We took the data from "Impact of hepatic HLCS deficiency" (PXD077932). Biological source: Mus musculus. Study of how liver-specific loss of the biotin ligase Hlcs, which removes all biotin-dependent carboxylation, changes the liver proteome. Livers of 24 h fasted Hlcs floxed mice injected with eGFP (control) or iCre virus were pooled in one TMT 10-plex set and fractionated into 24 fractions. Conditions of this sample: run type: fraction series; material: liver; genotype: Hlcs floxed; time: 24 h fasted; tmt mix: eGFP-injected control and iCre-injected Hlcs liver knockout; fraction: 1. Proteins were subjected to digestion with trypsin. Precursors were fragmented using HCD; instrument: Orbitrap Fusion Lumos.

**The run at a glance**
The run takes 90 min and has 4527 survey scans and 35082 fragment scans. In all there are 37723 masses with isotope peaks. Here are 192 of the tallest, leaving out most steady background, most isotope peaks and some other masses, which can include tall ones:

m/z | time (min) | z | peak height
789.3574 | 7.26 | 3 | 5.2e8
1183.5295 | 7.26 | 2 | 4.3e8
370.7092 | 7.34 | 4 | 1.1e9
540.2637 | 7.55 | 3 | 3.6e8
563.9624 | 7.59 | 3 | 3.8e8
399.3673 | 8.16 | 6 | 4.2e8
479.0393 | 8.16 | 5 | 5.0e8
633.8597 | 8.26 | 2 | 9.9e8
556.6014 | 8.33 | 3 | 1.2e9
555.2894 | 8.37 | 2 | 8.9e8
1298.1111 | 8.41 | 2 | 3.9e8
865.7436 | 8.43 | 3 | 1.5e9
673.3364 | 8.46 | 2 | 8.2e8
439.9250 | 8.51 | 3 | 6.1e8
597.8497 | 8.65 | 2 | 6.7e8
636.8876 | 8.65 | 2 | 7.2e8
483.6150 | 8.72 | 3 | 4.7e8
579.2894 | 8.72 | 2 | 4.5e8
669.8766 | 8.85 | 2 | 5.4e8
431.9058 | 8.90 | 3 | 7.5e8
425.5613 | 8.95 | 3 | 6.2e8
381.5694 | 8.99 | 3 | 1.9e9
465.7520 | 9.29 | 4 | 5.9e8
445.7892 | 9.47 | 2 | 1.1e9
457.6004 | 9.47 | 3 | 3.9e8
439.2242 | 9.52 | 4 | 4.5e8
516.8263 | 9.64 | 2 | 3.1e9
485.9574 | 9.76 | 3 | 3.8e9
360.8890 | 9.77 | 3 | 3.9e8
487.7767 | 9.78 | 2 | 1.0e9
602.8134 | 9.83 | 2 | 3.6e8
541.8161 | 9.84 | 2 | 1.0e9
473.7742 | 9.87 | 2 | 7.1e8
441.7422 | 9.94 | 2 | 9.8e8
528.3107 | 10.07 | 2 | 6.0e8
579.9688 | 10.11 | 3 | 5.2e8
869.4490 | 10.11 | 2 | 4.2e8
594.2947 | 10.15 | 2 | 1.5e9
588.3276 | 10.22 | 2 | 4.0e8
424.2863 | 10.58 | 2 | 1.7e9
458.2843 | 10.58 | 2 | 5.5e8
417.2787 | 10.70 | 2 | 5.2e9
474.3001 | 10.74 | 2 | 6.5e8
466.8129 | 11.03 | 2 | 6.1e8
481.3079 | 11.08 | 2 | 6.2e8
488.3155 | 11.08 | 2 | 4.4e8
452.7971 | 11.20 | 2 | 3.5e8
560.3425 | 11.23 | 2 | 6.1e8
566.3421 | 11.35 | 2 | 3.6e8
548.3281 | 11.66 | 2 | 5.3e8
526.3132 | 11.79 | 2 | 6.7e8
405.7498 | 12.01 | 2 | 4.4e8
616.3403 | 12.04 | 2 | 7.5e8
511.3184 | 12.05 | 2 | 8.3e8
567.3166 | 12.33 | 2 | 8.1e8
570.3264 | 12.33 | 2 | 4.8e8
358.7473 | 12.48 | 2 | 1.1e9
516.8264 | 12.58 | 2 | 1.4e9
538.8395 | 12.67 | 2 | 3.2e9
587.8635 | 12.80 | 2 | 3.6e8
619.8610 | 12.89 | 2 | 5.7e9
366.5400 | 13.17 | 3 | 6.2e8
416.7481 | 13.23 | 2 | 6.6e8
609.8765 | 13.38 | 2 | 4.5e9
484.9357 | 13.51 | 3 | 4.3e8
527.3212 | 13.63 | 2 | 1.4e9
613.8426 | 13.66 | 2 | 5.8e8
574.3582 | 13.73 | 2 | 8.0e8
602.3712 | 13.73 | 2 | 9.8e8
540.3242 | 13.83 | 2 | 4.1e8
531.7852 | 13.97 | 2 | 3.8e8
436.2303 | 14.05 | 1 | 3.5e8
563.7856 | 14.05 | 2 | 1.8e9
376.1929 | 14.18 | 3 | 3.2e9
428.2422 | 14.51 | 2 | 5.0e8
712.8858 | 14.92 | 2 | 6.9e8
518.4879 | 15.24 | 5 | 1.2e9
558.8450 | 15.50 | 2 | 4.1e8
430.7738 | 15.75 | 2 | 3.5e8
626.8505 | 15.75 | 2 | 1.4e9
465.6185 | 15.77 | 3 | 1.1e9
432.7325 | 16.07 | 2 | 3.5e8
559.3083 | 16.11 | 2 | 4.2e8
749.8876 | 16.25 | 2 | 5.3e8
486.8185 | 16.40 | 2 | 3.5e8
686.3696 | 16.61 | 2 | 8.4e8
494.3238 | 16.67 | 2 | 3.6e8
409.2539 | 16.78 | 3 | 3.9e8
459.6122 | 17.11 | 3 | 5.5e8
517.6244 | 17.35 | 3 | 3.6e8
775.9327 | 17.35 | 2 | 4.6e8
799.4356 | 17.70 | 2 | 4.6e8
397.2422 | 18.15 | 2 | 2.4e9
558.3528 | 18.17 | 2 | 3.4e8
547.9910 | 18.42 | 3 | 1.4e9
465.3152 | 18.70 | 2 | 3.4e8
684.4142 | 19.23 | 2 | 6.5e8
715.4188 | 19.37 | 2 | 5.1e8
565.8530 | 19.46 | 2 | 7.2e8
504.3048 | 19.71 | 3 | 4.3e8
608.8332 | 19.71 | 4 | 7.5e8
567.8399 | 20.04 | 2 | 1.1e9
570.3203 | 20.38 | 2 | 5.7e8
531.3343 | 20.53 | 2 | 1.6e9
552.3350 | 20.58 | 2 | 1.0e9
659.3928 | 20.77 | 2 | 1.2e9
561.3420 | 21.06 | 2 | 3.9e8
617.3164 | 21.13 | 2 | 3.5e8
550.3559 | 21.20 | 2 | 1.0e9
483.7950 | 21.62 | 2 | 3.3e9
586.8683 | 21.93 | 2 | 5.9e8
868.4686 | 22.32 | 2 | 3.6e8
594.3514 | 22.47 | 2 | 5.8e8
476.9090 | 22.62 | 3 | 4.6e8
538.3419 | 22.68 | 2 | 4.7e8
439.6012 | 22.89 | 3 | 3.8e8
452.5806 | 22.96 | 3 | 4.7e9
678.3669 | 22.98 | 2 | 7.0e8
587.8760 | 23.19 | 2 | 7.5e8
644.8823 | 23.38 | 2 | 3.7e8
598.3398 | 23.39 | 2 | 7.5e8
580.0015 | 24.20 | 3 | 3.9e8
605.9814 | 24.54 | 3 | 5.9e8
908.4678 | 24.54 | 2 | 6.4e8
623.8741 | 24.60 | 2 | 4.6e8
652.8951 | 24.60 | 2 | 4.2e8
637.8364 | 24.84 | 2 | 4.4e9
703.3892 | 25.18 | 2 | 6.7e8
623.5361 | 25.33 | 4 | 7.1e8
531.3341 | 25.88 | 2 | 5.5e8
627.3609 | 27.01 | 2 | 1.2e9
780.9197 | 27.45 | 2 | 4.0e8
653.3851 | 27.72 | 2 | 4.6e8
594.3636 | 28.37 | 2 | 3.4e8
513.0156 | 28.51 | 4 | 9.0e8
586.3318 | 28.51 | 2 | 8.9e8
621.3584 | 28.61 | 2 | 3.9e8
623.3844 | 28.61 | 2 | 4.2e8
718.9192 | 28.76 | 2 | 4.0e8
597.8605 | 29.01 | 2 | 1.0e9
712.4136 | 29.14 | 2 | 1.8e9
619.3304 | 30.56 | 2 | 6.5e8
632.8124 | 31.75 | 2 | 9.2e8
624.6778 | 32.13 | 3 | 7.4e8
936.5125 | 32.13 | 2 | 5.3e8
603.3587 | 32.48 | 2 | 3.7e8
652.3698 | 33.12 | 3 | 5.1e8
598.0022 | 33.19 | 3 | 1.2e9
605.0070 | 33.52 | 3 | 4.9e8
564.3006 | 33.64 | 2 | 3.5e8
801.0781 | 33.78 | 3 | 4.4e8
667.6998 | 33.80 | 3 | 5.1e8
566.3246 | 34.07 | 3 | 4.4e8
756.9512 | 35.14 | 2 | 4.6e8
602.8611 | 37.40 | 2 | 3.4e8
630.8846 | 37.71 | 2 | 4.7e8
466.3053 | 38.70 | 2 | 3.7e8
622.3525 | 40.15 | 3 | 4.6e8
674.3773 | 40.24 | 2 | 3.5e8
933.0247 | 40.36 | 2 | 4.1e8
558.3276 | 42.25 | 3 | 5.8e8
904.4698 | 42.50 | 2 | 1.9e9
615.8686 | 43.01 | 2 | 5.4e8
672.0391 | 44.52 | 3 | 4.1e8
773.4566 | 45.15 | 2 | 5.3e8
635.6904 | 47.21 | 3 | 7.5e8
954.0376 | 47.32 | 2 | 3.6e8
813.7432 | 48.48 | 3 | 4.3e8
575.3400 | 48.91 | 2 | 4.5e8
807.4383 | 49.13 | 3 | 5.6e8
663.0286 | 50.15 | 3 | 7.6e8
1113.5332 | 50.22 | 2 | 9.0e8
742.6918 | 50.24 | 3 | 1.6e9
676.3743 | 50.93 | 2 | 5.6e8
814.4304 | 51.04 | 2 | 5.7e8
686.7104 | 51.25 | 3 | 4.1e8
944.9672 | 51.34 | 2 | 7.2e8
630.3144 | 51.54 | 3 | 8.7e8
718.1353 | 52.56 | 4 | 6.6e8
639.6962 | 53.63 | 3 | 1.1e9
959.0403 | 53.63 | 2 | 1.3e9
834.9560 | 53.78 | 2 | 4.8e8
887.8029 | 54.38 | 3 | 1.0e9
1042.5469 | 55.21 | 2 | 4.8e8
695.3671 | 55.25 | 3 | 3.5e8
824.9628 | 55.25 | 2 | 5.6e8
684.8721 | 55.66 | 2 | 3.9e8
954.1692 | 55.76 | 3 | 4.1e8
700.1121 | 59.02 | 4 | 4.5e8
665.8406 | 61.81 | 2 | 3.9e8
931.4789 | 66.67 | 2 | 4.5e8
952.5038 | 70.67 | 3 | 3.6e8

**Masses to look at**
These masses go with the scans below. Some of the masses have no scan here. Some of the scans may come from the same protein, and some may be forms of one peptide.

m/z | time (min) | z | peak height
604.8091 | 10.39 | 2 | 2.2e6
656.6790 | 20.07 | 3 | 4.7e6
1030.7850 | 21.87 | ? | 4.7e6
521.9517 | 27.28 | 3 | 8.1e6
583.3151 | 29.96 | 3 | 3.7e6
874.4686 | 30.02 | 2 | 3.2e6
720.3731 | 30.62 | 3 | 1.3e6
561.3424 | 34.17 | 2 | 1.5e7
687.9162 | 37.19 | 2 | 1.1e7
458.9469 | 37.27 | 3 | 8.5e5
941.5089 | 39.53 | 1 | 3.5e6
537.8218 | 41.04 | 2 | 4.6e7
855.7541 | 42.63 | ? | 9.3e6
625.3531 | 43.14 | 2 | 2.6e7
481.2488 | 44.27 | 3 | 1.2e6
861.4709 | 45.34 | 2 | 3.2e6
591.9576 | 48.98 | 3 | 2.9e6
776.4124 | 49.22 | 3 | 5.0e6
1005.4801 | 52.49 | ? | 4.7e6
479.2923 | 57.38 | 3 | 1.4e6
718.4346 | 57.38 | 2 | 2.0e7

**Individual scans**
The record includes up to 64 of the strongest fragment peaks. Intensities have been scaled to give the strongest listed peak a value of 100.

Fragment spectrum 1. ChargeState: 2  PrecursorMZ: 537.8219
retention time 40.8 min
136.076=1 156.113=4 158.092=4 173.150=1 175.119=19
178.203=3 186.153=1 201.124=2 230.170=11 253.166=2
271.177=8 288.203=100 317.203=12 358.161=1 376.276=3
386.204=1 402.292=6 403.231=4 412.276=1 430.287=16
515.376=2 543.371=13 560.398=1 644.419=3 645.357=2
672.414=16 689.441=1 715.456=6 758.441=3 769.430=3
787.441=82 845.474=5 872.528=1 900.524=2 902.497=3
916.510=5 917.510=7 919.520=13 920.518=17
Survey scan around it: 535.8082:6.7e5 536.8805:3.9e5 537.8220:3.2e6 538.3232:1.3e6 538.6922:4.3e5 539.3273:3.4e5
Leading candidate: [TMT6plex]-SILEDLR 85%; alternatively [TMT6plex]-SIIEDLR 10%
I/L variants: identical fragment masses.
Protein: Fibrinogen beta chain (Fgb, Q8K0E8) (or a close relative)
Fragment assignments (best match): 175.119 y1+; 288.203 y2+; 403.231 y3+; 645.357 y5+; 758.441 y6+; 317.203 b1+; 430.287 b2+; 543.371 b3+; 672.414 b4+; 787.441 b5+; 900.524 b6+; 158.092 y1-NH3+; 271.177 y2-NH3+; 386.204 y3-NH3+; 412.276 b2-H2O+; 769.430 b5-H2O+; 402.292 a2+; 515.376 a3+; 644.419 a4+; 872.528 a6+; 358.161 LED internal; 230.170 cleaved tag

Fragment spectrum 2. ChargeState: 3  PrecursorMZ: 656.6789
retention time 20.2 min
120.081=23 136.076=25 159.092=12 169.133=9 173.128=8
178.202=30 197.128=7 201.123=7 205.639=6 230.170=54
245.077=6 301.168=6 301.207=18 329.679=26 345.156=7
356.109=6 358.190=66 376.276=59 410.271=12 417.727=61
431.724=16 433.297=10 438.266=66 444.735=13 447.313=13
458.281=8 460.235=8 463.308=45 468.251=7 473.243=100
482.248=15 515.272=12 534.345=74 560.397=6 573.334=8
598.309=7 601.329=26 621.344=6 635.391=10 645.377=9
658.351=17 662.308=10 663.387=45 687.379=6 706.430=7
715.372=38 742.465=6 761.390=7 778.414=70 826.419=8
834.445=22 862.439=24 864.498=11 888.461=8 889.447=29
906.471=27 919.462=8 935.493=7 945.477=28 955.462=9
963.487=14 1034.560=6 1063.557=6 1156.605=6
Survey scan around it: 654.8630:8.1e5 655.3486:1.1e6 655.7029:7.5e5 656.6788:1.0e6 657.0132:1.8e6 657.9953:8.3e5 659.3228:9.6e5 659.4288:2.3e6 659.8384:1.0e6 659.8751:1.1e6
Leading candidate: [TMT6plex]-AHYGGFTVQN[Deamidated]EASK[TMT6plex] 99%
Protein: Fibrinogen beta chain (Fgb, Q8K0E8)
Fragment assignments: 376.276 y1+; 463.308 y2+; 534.345 y3+; 663.387 y4+; 778.414 y5+; 906.471 y6+; 301.207 b1+; 438.266 b2+; 601.329 b3+; 301.168 b3++; 658.351 b4+; 329.679 b4++; 715.372 b5+; 358.190 b5++; 862.439 b6+; 431.724 b6++; 963.487 b7+; 482.248 b7++; 645.377 y4-H2O+; 761.390 y5-NH3+; 888.461 y6-H2O+; 889.447 y6-NH3+; 444.735 y6-H2O++; 945.477 b7-H2O+; 473.243 b7-H2O++; 410.271 a2+; 573.334 a3+; 687.379 a5+; 834.445 a6+; 935.493 a7+; 173.128 TV-CO internal; 201.123 TV internal; 245.077 N[Deamidated]E internal; 120.081 imm F; 136.076 imm Y; 230.170 cleaved tag

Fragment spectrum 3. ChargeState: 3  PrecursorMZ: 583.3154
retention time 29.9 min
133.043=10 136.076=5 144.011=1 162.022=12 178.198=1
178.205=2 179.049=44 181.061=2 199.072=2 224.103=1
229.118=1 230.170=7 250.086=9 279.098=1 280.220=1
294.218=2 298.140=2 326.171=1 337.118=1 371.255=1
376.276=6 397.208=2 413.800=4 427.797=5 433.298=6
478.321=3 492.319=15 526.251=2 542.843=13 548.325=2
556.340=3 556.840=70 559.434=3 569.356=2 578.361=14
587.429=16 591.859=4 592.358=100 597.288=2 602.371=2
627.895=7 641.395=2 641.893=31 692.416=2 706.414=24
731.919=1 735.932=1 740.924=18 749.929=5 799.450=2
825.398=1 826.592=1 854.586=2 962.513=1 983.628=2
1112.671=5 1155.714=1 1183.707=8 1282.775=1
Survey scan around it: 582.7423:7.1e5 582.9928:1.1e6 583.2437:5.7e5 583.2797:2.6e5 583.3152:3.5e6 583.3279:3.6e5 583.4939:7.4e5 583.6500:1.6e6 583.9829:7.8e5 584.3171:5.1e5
Leading candidate: [TMT6plex]-K[TMT6plex]PGLEEAVESAC[Carbamidomethyl] 99%
Protein: Isoleucine--tRNA ligase, mitochondrial (Iars2, Q8BIJ6)
Fragment assignments: 179.049 y1+; 250.086 y2+; 337.118 y3+; 587.429 b1+; 294.218 b1++; 371.255 b3++; 854.586 b4+; 427.797 b4++; 983.628 b5+; 492.319 b5++; 1112.671 b6+; 556.840 b6++; 1183.707 b7+; 592.358 b7++; 1282.775 b8+; 641.893 b8++; 706.414 b9++; 749.929 b10++; 548.325 b6-NH3++; 740.924 b10-H2O++; 559.434 a1+; 826.592 a4+; 1155.714 a7+; 229.118 VE internal; 397.208 PGLE internal; 526.251 PGLEE internal; 597.288 PGLEEA internal; 133.043 imm C(cam); 230.170 cleaved tag

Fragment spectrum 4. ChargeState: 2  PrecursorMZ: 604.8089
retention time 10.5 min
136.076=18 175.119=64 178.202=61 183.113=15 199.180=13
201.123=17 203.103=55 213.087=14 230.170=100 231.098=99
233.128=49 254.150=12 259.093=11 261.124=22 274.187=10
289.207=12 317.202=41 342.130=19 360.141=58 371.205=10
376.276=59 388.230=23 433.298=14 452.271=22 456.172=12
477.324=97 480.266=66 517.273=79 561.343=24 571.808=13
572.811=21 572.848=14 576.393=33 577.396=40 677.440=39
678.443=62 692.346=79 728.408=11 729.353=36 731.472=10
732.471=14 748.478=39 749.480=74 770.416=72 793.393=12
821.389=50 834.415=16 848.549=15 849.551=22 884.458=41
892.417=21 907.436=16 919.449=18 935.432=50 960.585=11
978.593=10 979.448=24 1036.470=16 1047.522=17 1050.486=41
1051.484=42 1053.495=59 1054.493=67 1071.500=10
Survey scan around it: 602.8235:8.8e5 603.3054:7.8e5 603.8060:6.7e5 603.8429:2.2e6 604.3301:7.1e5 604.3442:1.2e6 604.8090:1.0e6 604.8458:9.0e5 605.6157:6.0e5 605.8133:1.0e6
Leading candidate: [TMT6plex]-SYPDENVR 99%
Protein: Expressed sequence AI182371 (AI182371, A2AS37)
Fragment assignments: 175.119 y1+; 274.187 y2+; 388.230 y3+; 517.273 y4+; 729.353 y6+; 892.417 y7+; 317.202 b1+; 480.266 b2+; 692.346 b4+; 821.389 b5+; 935.432 b6+; 371.205 y3-NH3+; 289.207 a1+; 452.271 a2+; 793.393 a5+; 907.436 a6+; 342.130 PDE internal; 456.172 PDEN internal; 136.076 imm Y; 230.170 cleaved tag

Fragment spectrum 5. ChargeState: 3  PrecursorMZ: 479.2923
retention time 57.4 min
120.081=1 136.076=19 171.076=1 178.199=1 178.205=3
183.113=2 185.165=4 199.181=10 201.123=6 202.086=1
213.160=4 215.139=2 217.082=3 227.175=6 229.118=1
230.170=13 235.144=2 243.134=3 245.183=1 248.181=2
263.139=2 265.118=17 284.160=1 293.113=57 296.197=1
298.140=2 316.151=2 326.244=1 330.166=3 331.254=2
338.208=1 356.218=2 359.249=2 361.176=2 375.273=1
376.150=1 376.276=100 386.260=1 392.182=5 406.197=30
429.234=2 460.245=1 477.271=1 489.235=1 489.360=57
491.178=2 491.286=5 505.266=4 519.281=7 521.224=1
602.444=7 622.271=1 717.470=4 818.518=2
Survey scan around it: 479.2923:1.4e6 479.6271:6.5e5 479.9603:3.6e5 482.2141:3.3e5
Leading candidate: YEIIVTDLLK[TMT6plex] 99%
Protein: UDP-glucuronosyltransferase (Ugt1a6b, K9J7B2)
Fragment assignments: 376.276 y1+; 489.360 y2+; 245.183 y2++; 602.444 y3+; 717.470 y4+; 818.518 y5+; 293.113 b2+; 406.197 b3+; 519.281 b4+; 359.249 y1-NH3+; 265.118 a2+; 491.286 a4+; 183.113 VT-H2O internal; 185.165 IV-CO internal; 199.181 II-CO internal; 201.123 VT internal; 213.160 IV internal; 215.139 EI-CO internal; 217.082 TD internal; 227.175 II internal; 229.118 DL internal; 243.134 EI internal; 298.140 VTD-H2O internal; 316.151 VTD internal; 326.244 IIV internal; 330.166 TDL internal; 338.208 EII-H2O internal; 356.218 EII internal; 429.234 IVTD internal; 136.076 imm Y; 230.170 cleaved tag

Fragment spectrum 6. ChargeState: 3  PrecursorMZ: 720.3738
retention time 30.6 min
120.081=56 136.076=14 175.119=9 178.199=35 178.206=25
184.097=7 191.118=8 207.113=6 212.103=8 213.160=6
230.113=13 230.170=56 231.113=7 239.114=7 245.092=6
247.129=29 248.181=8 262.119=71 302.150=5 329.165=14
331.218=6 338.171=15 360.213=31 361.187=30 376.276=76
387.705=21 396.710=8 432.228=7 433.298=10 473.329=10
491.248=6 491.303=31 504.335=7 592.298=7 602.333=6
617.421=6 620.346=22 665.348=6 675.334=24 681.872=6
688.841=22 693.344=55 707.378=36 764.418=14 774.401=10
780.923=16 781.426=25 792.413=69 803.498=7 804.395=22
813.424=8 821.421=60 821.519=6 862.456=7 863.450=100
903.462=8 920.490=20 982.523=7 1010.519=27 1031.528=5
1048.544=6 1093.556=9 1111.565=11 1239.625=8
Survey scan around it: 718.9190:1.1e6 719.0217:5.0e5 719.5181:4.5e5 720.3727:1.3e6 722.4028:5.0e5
Leading candidate: [TMT6plex]-TC[Carbamidomethyl]TTVAFTQVNSEDK[TMT6plex] 99%
Protein: Large ribosomal subunit protein eL8 (Rpl7a, P12970)
Fragment assignments: 376.276 y1+; 491.303 y2+; 620.346 y3+; 707.378 y4+; 821.421 y5+; 920.490 y6+; 1048.544 y7+; 331.218 b1+; 491.248 b2+; 592.298 b3+; 693.344 b4+; 792.413 b5+; 863.450 b6+; 1010.519 b7+; 1111.565 b8+; 1239.625 b9+; 602.333 y3-H2O+; 804.395 y5-NH3+; 903.462 y6-NH3+; 1031.528 y7-NH3+; 675.334 b4-H2O+; 774.401 b5-H2O+; 1093.556 b8-H2O+; 665.348 a4+; 764.418 a5+; 982.523 a7+; 212.103 TQ-H2O internal; 230.113 TQ internal; 120.081 imm F; 230.170 cleaved tag

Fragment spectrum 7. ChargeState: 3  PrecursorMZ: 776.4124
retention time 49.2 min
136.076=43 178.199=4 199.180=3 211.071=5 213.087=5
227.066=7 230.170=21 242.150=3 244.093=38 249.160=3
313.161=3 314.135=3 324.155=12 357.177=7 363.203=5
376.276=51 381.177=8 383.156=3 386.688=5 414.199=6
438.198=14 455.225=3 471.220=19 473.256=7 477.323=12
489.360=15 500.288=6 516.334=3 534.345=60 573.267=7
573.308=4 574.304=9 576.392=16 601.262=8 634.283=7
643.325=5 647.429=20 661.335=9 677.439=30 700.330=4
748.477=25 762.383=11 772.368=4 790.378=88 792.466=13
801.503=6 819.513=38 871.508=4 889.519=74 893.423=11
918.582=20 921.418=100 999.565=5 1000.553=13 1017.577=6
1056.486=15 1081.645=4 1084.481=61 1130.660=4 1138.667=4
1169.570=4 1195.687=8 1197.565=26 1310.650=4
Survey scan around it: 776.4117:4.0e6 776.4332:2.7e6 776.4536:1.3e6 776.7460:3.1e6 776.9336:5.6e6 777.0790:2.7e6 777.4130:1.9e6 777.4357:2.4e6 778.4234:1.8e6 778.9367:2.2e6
Leading candidate: [TMT6plex]-GGETSEMYLIQPDTSIK[TMT6plex] 99%
Protein: Fibrinogen beta chain (Fgb, Q8K0E8)
Fragment assignments: 376.276 y1+; 489.360 y2+; 576.392 y3+; 677.439 y4+; 792.466 y5+; 889.519 y6+; 1017.577 y7+; 1130.660 y8+; 473.256 b3+; 574.304 b4+; 661.335 b5+; 790.378 b6+; 921.418 b7+; 1084.481 b8+; 1197.565 b9+; 1310.650 b10+; 871.508 y6-H2O+; 999.565 y7-H2O+; 1000.553 y7-NH3+; 500.288 y7-H2O++; 643.325 b5-H2O+; 772.368 b6-H2O+; 762.383 a6+; 893.423 a7+; 1056.486 a8+; 1169.570 a9+; 213.087 PD internal; 242.150 IQ internal; 314.135 PDT internal; 136.076 imm Y; 230.170 cleaved tag

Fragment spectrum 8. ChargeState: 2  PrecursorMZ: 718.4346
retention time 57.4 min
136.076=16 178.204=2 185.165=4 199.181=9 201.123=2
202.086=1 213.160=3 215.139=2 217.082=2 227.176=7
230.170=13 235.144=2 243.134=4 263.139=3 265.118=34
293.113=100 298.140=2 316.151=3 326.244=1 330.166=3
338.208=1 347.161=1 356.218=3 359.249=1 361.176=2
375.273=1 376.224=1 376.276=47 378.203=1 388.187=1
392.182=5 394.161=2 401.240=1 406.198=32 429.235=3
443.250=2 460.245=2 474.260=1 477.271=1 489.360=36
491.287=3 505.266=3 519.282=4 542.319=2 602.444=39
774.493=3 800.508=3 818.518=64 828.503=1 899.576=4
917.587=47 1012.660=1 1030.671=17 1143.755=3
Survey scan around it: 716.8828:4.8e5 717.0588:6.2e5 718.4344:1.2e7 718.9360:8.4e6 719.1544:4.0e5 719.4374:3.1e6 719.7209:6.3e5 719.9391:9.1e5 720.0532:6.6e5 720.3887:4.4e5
Same neutral mass as scan 5, at another charge and at about the same time. Recurring here: that scan's b2+, b3+, b4+, y1+, y2+, y3+ and y5+.
Leading candidate: YEIIVTDLLK[TMT6plex] 99%
Protein: UDP-glucuronosyltransferase (Ugt1a6b, K9J7B2)
Fragment assignments: 376.276 y1+; 489.360 y2+; 602.444 y3+; 818.518 y5+; 917.587 y6+; 1030.671 y7+; 1143.755 y8+; 293.113 b2+; 406.198 b3+; 519.282 b4+; 359.249 y1-NH3+; 800.508 y5-H2O+; 899.576 y6-H2O+; 1012.660 y7-H2O+; 388.187 b3-H2O+; 265.118 a2+; 378.203 a3+; 491.287 a4+; 185.165 IV-CO internal; 199.181 II-CO internal; 201.123 VT internal; 213.160 IV internal; 215.139 EI-CO internal; 217.082 TD internal; 227.176 II internal; 243.134 EI internal; 298.140 VTD-H2O internal; 316.151 VTD internal; 326.244 IIV internal; 330.166 TDL internal; 338.208 EII-H2O internal; 356.218 EII internal; 429.235 IVTD internal; 443.250 TDLL internal; 136.076 imm Y; 230.170 cleaved tag

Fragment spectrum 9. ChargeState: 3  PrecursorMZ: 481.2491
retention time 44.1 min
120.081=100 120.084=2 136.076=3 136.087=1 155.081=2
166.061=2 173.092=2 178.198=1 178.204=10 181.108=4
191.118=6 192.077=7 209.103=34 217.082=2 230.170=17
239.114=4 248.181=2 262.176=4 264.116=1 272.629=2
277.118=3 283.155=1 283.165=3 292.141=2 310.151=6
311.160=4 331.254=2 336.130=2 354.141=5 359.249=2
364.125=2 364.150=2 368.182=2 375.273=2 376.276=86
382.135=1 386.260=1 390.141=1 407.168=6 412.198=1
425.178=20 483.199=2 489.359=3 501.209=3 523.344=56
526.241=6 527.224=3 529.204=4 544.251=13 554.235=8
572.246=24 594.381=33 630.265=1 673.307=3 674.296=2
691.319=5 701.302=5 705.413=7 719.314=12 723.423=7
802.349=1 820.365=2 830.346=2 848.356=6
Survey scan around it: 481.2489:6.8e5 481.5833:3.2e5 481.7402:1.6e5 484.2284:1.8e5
Leading candidate: AHTDFFEAFK[TMT6plex] 99%
Protein: COP9 signalosome complex subunit 2 (Cops2, P61202)
Fragment assignments: 376.276 y1+; 523.344 y2+; 262.176 y2++; 594.381 y3+; 723.423 y4+; 209.103 b2+; 310.151 b3+; 425.178 b4+; 572.246 b5+; 719.314 b6+; 848.356 b7+; 359.249 y1-NH3+; 705.413 y4-H2O+; 292.141 b3-H2O+; 407.168 b4-H2O+; 554.235 b5-H2O+; 701.302 b6-H2O+; 830.346 b7-H2O+; 181.108 a2+; 544.251 a5+; 691.319 a6+; 820.365 a7+; 217.082 TD internal; 239.114 HT internal; 277.118 FE internal; 336.130 HTD-H2O internal; 354.141 HTD internal; 364.150 TDF internal; 501.209 HTDF internal; 120.081 imm F; 230.170 cleaved tag

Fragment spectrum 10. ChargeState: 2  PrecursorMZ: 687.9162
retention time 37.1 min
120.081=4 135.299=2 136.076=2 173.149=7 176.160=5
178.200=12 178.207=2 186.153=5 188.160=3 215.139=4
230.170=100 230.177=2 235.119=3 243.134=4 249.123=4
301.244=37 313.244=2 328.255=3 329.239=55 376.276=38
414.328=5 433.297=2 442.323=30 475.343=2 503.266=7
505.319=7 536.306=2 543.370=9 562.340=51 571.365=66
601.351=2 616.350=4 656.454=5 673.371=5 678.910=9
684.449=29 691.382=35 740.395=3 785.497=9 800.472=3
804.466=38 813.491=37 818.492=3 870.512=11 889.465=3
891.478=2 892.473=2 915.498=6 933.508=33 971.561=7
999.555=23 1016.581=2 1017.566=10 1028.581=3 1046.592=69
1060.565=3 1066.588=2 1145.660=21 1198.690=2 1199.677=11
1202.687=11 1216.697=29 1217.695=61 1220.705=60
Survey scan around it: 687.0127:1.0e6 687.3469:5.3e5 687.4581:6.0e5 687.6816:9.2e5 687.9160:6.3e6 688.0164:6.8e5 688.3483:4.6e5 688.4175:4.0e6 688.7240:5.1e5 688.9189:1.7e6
Leading candidate: [TMT6plex]-VLELEGEK[TMT6plex] 99%
Protein: COP9 signalosome complex subunit 2 (Cops2, P61202)
Fragment assignments: 376.276 y1+; 505.319 y2+; 562.340 y3+; 691.382 y4+; 804.466 y5+; 933.508 y6+; 1046.592 y7+; 329.239 b1+; 442.323 b2+; 571.365 b3+; 684.449 b4+; 813.491 b5+; 870.512 b6+; 999.555 b7+; 673.371 y4-H2O+; 915.498 y6-H2O+; 1028.581 y7-H2O+; 301.244 a1+; 414.328 a2+; 543.370 a3+; 656.454 a4+; 785.497 a5+; 971.561 a7+; 678.910 prec-H2O++; 215.139 LE-CO internal; 243.134 LE internal; 230.170 cleaved tag

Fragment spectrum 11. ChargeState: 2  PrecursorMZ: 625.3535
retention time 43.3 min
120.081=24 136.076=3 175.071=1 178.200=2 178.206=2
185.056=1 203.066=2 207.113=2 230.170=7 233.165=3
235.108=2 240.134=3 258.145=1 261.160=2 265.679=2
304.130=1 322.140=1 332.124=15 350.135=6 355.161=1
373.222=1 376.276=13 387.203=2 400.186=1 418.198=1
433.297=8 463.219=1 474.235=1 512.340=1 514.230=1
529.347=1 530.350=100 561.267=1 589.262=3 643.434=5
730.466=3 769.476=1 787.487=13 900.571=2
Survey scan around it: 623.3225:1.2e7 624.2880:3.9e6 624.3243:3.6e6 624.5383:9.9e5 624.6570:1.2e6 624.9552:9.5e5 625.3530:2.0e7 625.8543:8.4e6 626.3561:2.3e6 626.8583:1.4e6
Leading candidate: DSFLGSIPGK[TMT6plex] 99%
Protein: Isoleucine--tRNA ligase, mitochondrial (Iars2, Q8BIJ6)
Fragment assignments: 376.276 y1+; 433.297 y2+; 530.350 y3+; 643.434 y4+; 730.466 y5+; 787.487 y6+; 900.571 y7+; 203.066 b2+; 350.135 b3+; 463.219 b4+; 512.340 y3-H2O+; 769.476 y6-H2O+; 185.056 b2-H2O+; 332.124 b3-H2O+; 589.262 b6-H2O+; 175.071 a2+; 322.140 a3+; 207.113 SF-CO internal; 233.165 FL-CO internal; 235.108 SF internal; 240.134 LGS-H2O internal; 258.145 LGS internal; 261.160 FL internal; 120.081 imm F; 230.170 cleaved tag

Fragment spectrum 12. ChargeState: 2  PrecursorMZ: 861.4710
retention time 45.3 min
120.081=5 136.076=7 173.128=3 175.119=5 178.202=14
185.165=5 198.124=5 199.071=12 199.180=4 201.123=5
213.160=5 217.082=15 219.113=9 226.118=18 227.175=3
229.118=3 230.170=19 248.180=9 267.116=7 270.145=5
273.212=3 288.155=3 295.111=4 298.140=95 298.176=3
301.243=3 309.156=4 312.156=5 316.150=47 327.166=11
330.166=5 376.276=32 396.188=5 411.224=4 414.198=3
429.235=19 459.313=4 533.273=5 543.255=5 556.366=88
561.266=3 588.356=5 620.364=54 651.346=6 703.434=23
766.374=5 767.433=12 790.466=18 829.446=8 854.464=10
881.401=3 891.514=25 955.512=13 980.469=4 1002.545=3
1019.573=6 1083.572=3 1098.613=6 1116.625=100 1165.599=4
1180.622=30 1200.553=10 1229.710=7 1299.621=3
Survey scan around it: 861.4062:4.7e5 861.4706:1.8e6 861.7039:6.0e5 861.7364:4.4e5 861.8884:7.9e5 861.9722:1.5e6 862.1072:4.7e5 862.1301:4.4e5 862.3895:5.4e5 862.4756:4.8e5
Leading candidate: DTVLLPQTSFPM[Oxidation]K[TMT6plex] 98%
Protein: Isoleucine--tRNA ligase, mitochondrial (Iars2, Q8BIJ6)
Fragment assignments: 376.276 y1+; 620.364 y3+; 854.464 y5+; 1083.572 y7+; 1180.622 y8+; 217.082 b2+; 316.150 b3+; 429.235 b4+; 767.433 b7+; 955.512 b9+; 459.313 y2-CH4SO+; 556.366 y3-CH4SO+; 703.434 y4-CH4SO+; 790.466 y5-CH4SO+; 891.514 y6-CH4SO+; 1019.573 y7-CH4SO+; 1116.625 y8-CH4SO+; 1229.710 y9-CH4SO+; 199.071 b2-H2O+; 298.140 b3-H2O+; 411.224 b4-H2O+; 288.155 a3+; 173.128 TV-CO internal; 185.165 VL-CO internal; 198.124 PQ-CO internal; 199.180 LL-CO internal; 201.123 TV internal; 213.160 VL internal; 226.118 PQ internal; 227.175 LL internal; 309.156 PQT-H2O internal; 327.166 PQT internal; 414.198 PQTS internal; 561.266 PQTSF internal; 120.081 imm F; 230.170 cleaved tag

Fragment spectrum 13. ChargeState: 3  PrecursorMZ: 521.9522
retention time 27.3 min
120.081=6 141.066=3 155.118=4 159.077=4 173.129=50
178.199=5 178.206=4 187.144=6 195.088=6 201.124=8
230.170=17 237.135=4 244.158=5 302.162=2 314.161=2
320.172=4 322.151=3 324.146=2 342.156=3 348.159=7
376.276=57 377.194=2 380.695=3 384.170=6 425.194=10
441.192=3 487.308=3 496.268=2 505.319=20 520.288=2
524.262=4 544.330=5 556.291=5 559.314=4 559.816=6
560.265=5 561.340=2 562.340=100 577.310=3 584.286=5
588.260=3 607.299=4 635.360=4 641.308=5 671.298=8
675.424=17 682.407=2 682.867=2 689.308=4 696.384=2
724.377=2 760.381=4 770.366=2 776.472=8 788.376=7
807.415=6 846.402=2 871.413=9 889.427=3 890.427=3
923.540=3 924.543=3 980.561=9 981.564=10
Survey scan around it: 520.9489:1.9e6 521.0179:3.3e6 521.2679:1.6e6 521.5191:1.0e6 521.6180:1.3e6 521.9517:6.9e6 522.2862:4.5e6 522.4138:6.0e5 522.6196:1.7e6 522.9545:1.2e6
Leading candidate: TVM[Oxidation]VHGFTLGEK[TMT6plex] 99%
Protein: Isoleucine--tRNA ligase, mitochondrial (Iars2, Q8BIJ6)
Fragment assignments: 376.276 y1+; 505.319 y2+; 562.340 y3+; 675.424 y4+; 776.472 y5+; 923.540 y6+; 980.561 y7+; 559.314 y8++; 201.124 b2+; 348.159 b3+; 584.286 b5+; 641.308 b6+; 788.376 b7+; 889.427 b8+; 487.308 y2-H2O+; 244.158 y2-H2O++; 544.330 y3-H2O+; 520.288 b5-CH4SO+; 577.310 b6-CH4SO+; 724.377 b7-CH4SO+; 770.366 b7-H2O+; 871.413 b8-H2O+; 173.129 a2+; 556.291 a5+; 760.381 a7+; 195.088 HG internal; 237.135 VH internal; 342.156 HGF internal; 384.170 M[Oxidation]VH internal; 441.192 M[Oxidation]VHG internal; 120.081 imm F; 230.170 cleaved tag; 924.543 y6+ isotope; 981.564 y7+ isotope

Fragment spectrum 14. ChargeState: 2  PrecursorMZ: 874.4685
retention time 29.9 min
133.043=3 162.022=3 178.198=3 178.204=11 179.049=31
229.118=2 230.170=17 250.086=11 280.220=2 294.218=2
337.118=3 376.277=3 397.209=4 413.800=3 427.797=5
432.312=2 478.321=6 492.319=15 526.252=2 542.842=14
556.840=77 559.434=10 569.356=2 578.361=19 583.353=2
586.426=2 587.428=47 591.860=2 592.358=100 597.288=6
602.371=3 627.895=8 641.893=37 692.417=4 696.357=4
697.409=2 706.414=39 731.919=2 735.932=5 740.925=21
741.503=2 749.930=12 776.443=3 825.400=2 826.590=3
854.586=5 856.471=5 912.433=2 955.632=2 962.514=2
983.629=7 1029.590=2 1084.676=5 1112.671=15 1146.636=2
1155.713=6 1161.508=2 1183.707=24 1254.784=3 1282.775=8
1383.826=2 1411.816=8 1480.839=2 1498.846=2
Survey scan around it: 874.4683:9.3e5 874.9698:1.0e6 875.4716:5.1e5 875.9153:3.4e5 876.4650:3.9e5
The same neutral mass as scan 3, in a different charge state and at about the same time. The peaks in common include scan 3's b7++, b8+, b8++, b9++, b10++, y1+, y2+ and y3+.
Leading candidate: [TMT6plex]-K[TMT6plex]PGLEEAVESAC[Carbamidomethyl] 99%
Protein: Isoleucine--tRNA ligase, mitochondrial (Iars2, Q8BIJ6)
Fragment assignments: 179.049 y1+; 250.086 y2+; 337.118 y3+; 1161.508 y11+; 587.428 b1+; 741.503 b3+; 854.586 b4+; 983.629 b5+; 1112.671 b6+; 556.840 b6++; 1183.707 b7+; 592.358 b7++; 1282.775 b8+; 641.893 b8++; 1411.816 b9+; 706.414 b9++; 1498.846 b10+; 749.930 b10++; 583.353 b7-H2O++; 697.409 b9-H2O++; 1480.839 b10-H2O+; 740.925 b10-H2O++; 776.443 b11-H2O++; 559.434 a1+; 826.590 a4+; 955.632 a5+; 1084.676 a6+; 1155.713 a7+; 1254.784 a8+; 1383.826 a9+; 229.118 VE internal; 397.209 PGLE internal; 526.252 PGLEE internal; 597.288 PGLEEA internal; 133.043 imm C(cam); 230.170 cleaved tag

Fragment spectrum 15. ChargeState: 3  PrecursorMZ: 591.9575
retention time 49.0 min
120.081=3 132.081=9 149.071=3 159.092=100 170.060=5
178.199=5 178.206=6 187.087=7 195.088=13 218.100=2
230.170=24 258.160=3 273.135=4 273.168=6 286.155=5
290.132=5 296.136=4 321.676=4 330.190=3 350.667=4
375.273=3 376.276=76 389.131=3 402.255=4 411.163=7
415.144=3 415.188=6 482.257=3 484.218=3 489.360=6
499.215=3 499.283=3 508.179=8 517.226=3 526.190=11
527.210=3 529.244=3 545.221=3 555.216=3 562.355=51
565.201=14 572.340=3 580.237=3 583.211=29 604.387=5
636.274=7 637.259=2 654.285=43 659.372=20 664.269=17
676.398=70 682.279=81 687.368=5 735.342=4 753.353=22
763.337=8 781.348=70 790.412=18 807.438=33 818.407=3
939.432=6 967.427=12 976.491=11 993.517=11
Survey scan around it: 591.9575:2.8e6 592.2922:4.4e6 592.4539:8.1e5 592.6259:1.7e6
Leading candidate: HGTDDGVVWMNWK[TMT6plex] 99%
Protein: Fibrinogen beta chain (Fgb, Q8K0E8)
Fragment assignments: 376.276 y1+; 562.355 y2+; 676.398 y3+; 807.438 y4+; 993.517 y5+; 195.088 b2+; 296.136 b3+; 411.163 b4+; 526.190 b5+; 583.211 b6+; 682.279 b7+; 781.348 b8+; 967.427 b9+; 484.218 b9++; 273.168 y2-NH3++; 659.372 y3-NH3+; 330.190 y3-NH3++; 790.412 y4-NH3+; 976.491 y5-NH3+; 508.179 b5-H2O+; 565.201 b6-H2O+; 664.269 b7-H2O+; 763.337 b8-H2O+; 555.216 a6+; 654.285 a7+; 753.353 a8+; 939.432 a9+; 258.160 VW-CO internal; 286.155 VW internal; 389.131 GTDD internal; 159.092 imm W; 230.170 cleaved tag

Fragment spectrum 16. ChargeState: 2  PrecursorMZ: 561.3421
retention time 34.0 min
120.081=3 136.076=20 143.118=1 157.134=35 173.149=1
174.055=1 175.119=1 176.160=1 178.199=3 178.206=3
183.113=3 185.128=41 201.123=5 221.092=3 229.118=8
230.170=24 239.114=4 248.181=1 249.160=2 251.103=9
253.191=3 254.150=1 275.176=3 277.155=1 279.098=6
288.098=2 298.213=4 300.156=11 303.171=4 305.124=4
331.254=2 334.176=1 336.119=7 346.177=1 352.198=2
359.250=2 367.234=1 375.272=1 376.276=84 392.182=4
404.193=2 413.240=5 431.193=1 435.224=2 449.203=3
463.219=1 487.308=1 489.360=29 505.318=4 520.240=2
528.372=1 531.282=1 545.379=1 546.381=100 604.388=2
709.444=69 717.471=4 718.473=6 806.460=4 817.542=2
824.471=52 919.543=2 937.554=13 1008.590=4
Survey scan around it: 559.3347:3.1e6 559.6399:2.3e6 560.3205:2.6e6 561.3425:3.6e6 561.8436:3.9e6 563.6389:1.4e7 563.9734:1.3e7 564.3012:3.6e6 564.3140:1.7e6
Leading candidate: LALDYGIK[TMT6plex] 50%; alternatively LAIDYGIK[TMT6plex] 50%
I/L variants: identical fragment masses.
Protein: Ras-related protein Rab-8A (Rab8a, P55258) (or a close relative)
Fragment assignments (best match): 376.276 y1+; 489.360 y2+; 546.381 y3+; 709.444 y4+; 824.471 y5+; 937.554 y6+; 1008.590 y7+; 185.128 b2+; 298.213 b3+; 413.240 b4+; 359.250 y1-NH3+; 528.372 y3-H2O+; 806.460 y5-H2O+; 919.543 y6-H2O+; 157.134 a2+; 201.123 LD-CO internal; 221.092 YG internal; 229.118 LD internal; 251.103 DY-CO internal; 279.098 DY internal; 300.156 ALD internal; 334.176 YGI internal; 336.119 DYG internal; 392.182 LDY internal; 449.203 LDYG internal; 463.219 ALDY internal; 136.076 imm Y; 230.170 cleaved tag

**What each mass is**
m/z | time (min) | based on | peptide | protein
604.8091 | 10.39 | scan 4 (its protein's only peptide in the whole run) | [TMT6plex]-SYPDENVR | Expressed sequence AI182371 (A2AS37) (rests on one peptide)
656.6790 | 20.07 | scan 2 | [TMT6plex]-AHYGGFTVQN[Deamidated]EASK[TMT6plex] | Fgb
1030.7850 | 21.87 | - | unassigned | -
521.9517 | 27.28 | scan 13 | TVM[Oxidation]VHGFTLGEK[TMT6plex] | Iars2
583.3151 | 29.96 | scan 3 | [TMT6plex]-K[TMT6plex]PGLEEAVESAC[Carbamidomethyl] | Iars2
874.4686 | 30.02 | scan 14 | [TMT6plex]-K[TMT6plex]PGLEEAVESAC[Carbamidomethyl] | Iars2
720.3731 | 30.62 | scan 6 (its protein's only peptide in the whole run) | [TMT6plex]-TC[Carbamidomethyl]TTVAFTQVNSEDK[TMT6plex] | Rpl7a (rests on one peptide)
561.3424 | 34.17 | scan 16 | LALDYGIK[TMT6plex] (I or L uncertain) | Rab8a (or a close relative)
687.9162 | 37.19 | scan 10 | [TMT6plex]-VLELEGEK[TMT6plex] | Cops2
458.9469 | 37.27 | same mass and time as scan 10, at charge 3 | [TMT6plex]-VLELEGEK[TMT6plex] | Cops2
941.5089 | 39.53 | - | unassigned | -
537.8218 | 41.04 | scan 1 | [TMT6plex]-SILEDLR | Fgb (or a close relative)
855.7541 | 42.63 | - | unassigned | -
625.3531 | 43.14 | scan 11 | DSFLGSIPGK[TMT6plex] | Iars2
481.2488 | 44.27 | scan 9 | AHTDFFEAFK[TMT6plex] | Cops2
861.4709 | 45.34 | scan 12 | DTVLLPQTSFPM[Oxidation]K[TMT6plex] | Iars2
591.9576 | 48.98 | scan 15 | HGTDDGVVWMNWK[TMT6plex] | Fgb
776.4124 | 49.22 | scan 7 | [TMT6plex]-GGETSEMYLIQPDTSIK[TMT6plex] | Fgb
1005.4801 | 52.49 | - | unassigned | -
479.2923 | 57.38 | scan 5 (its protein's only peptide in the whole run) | YEIIVTDLLK[TMT6plex] | Ugt1a6b (rests on one peptide)
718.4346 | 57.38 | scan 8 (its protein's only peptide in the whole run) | YEIIVTDLLK[TMT6plex] | Ugt1a6b (rests on one peptide)

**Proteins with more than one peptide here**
- Scans 1, 2, 7 and 15: 4 peptides of Fibrinogen beta chain (Fgb, Q8K0E8). These scans cover residues 190-196, 238-254, 344-357 and 449-461 of its 481 residues. 1 of the peptides could also come from a close relative.
- Scans 3, 11, 12, 13 and 14: 4 peptides of Isoleucine--tRNA ligase, mitochondrial (Iars2, Q8BIJ6). These scans cover residues 62-74, 650-661, 872-883 and 887-896 of its 1012 residues.
- Scans 9 and 10: 2 peptides of COP9 signalosome complex subunit 2 (Cops2, P61202). These scans cover residues 57-64 and 254-263 of its 443 residues.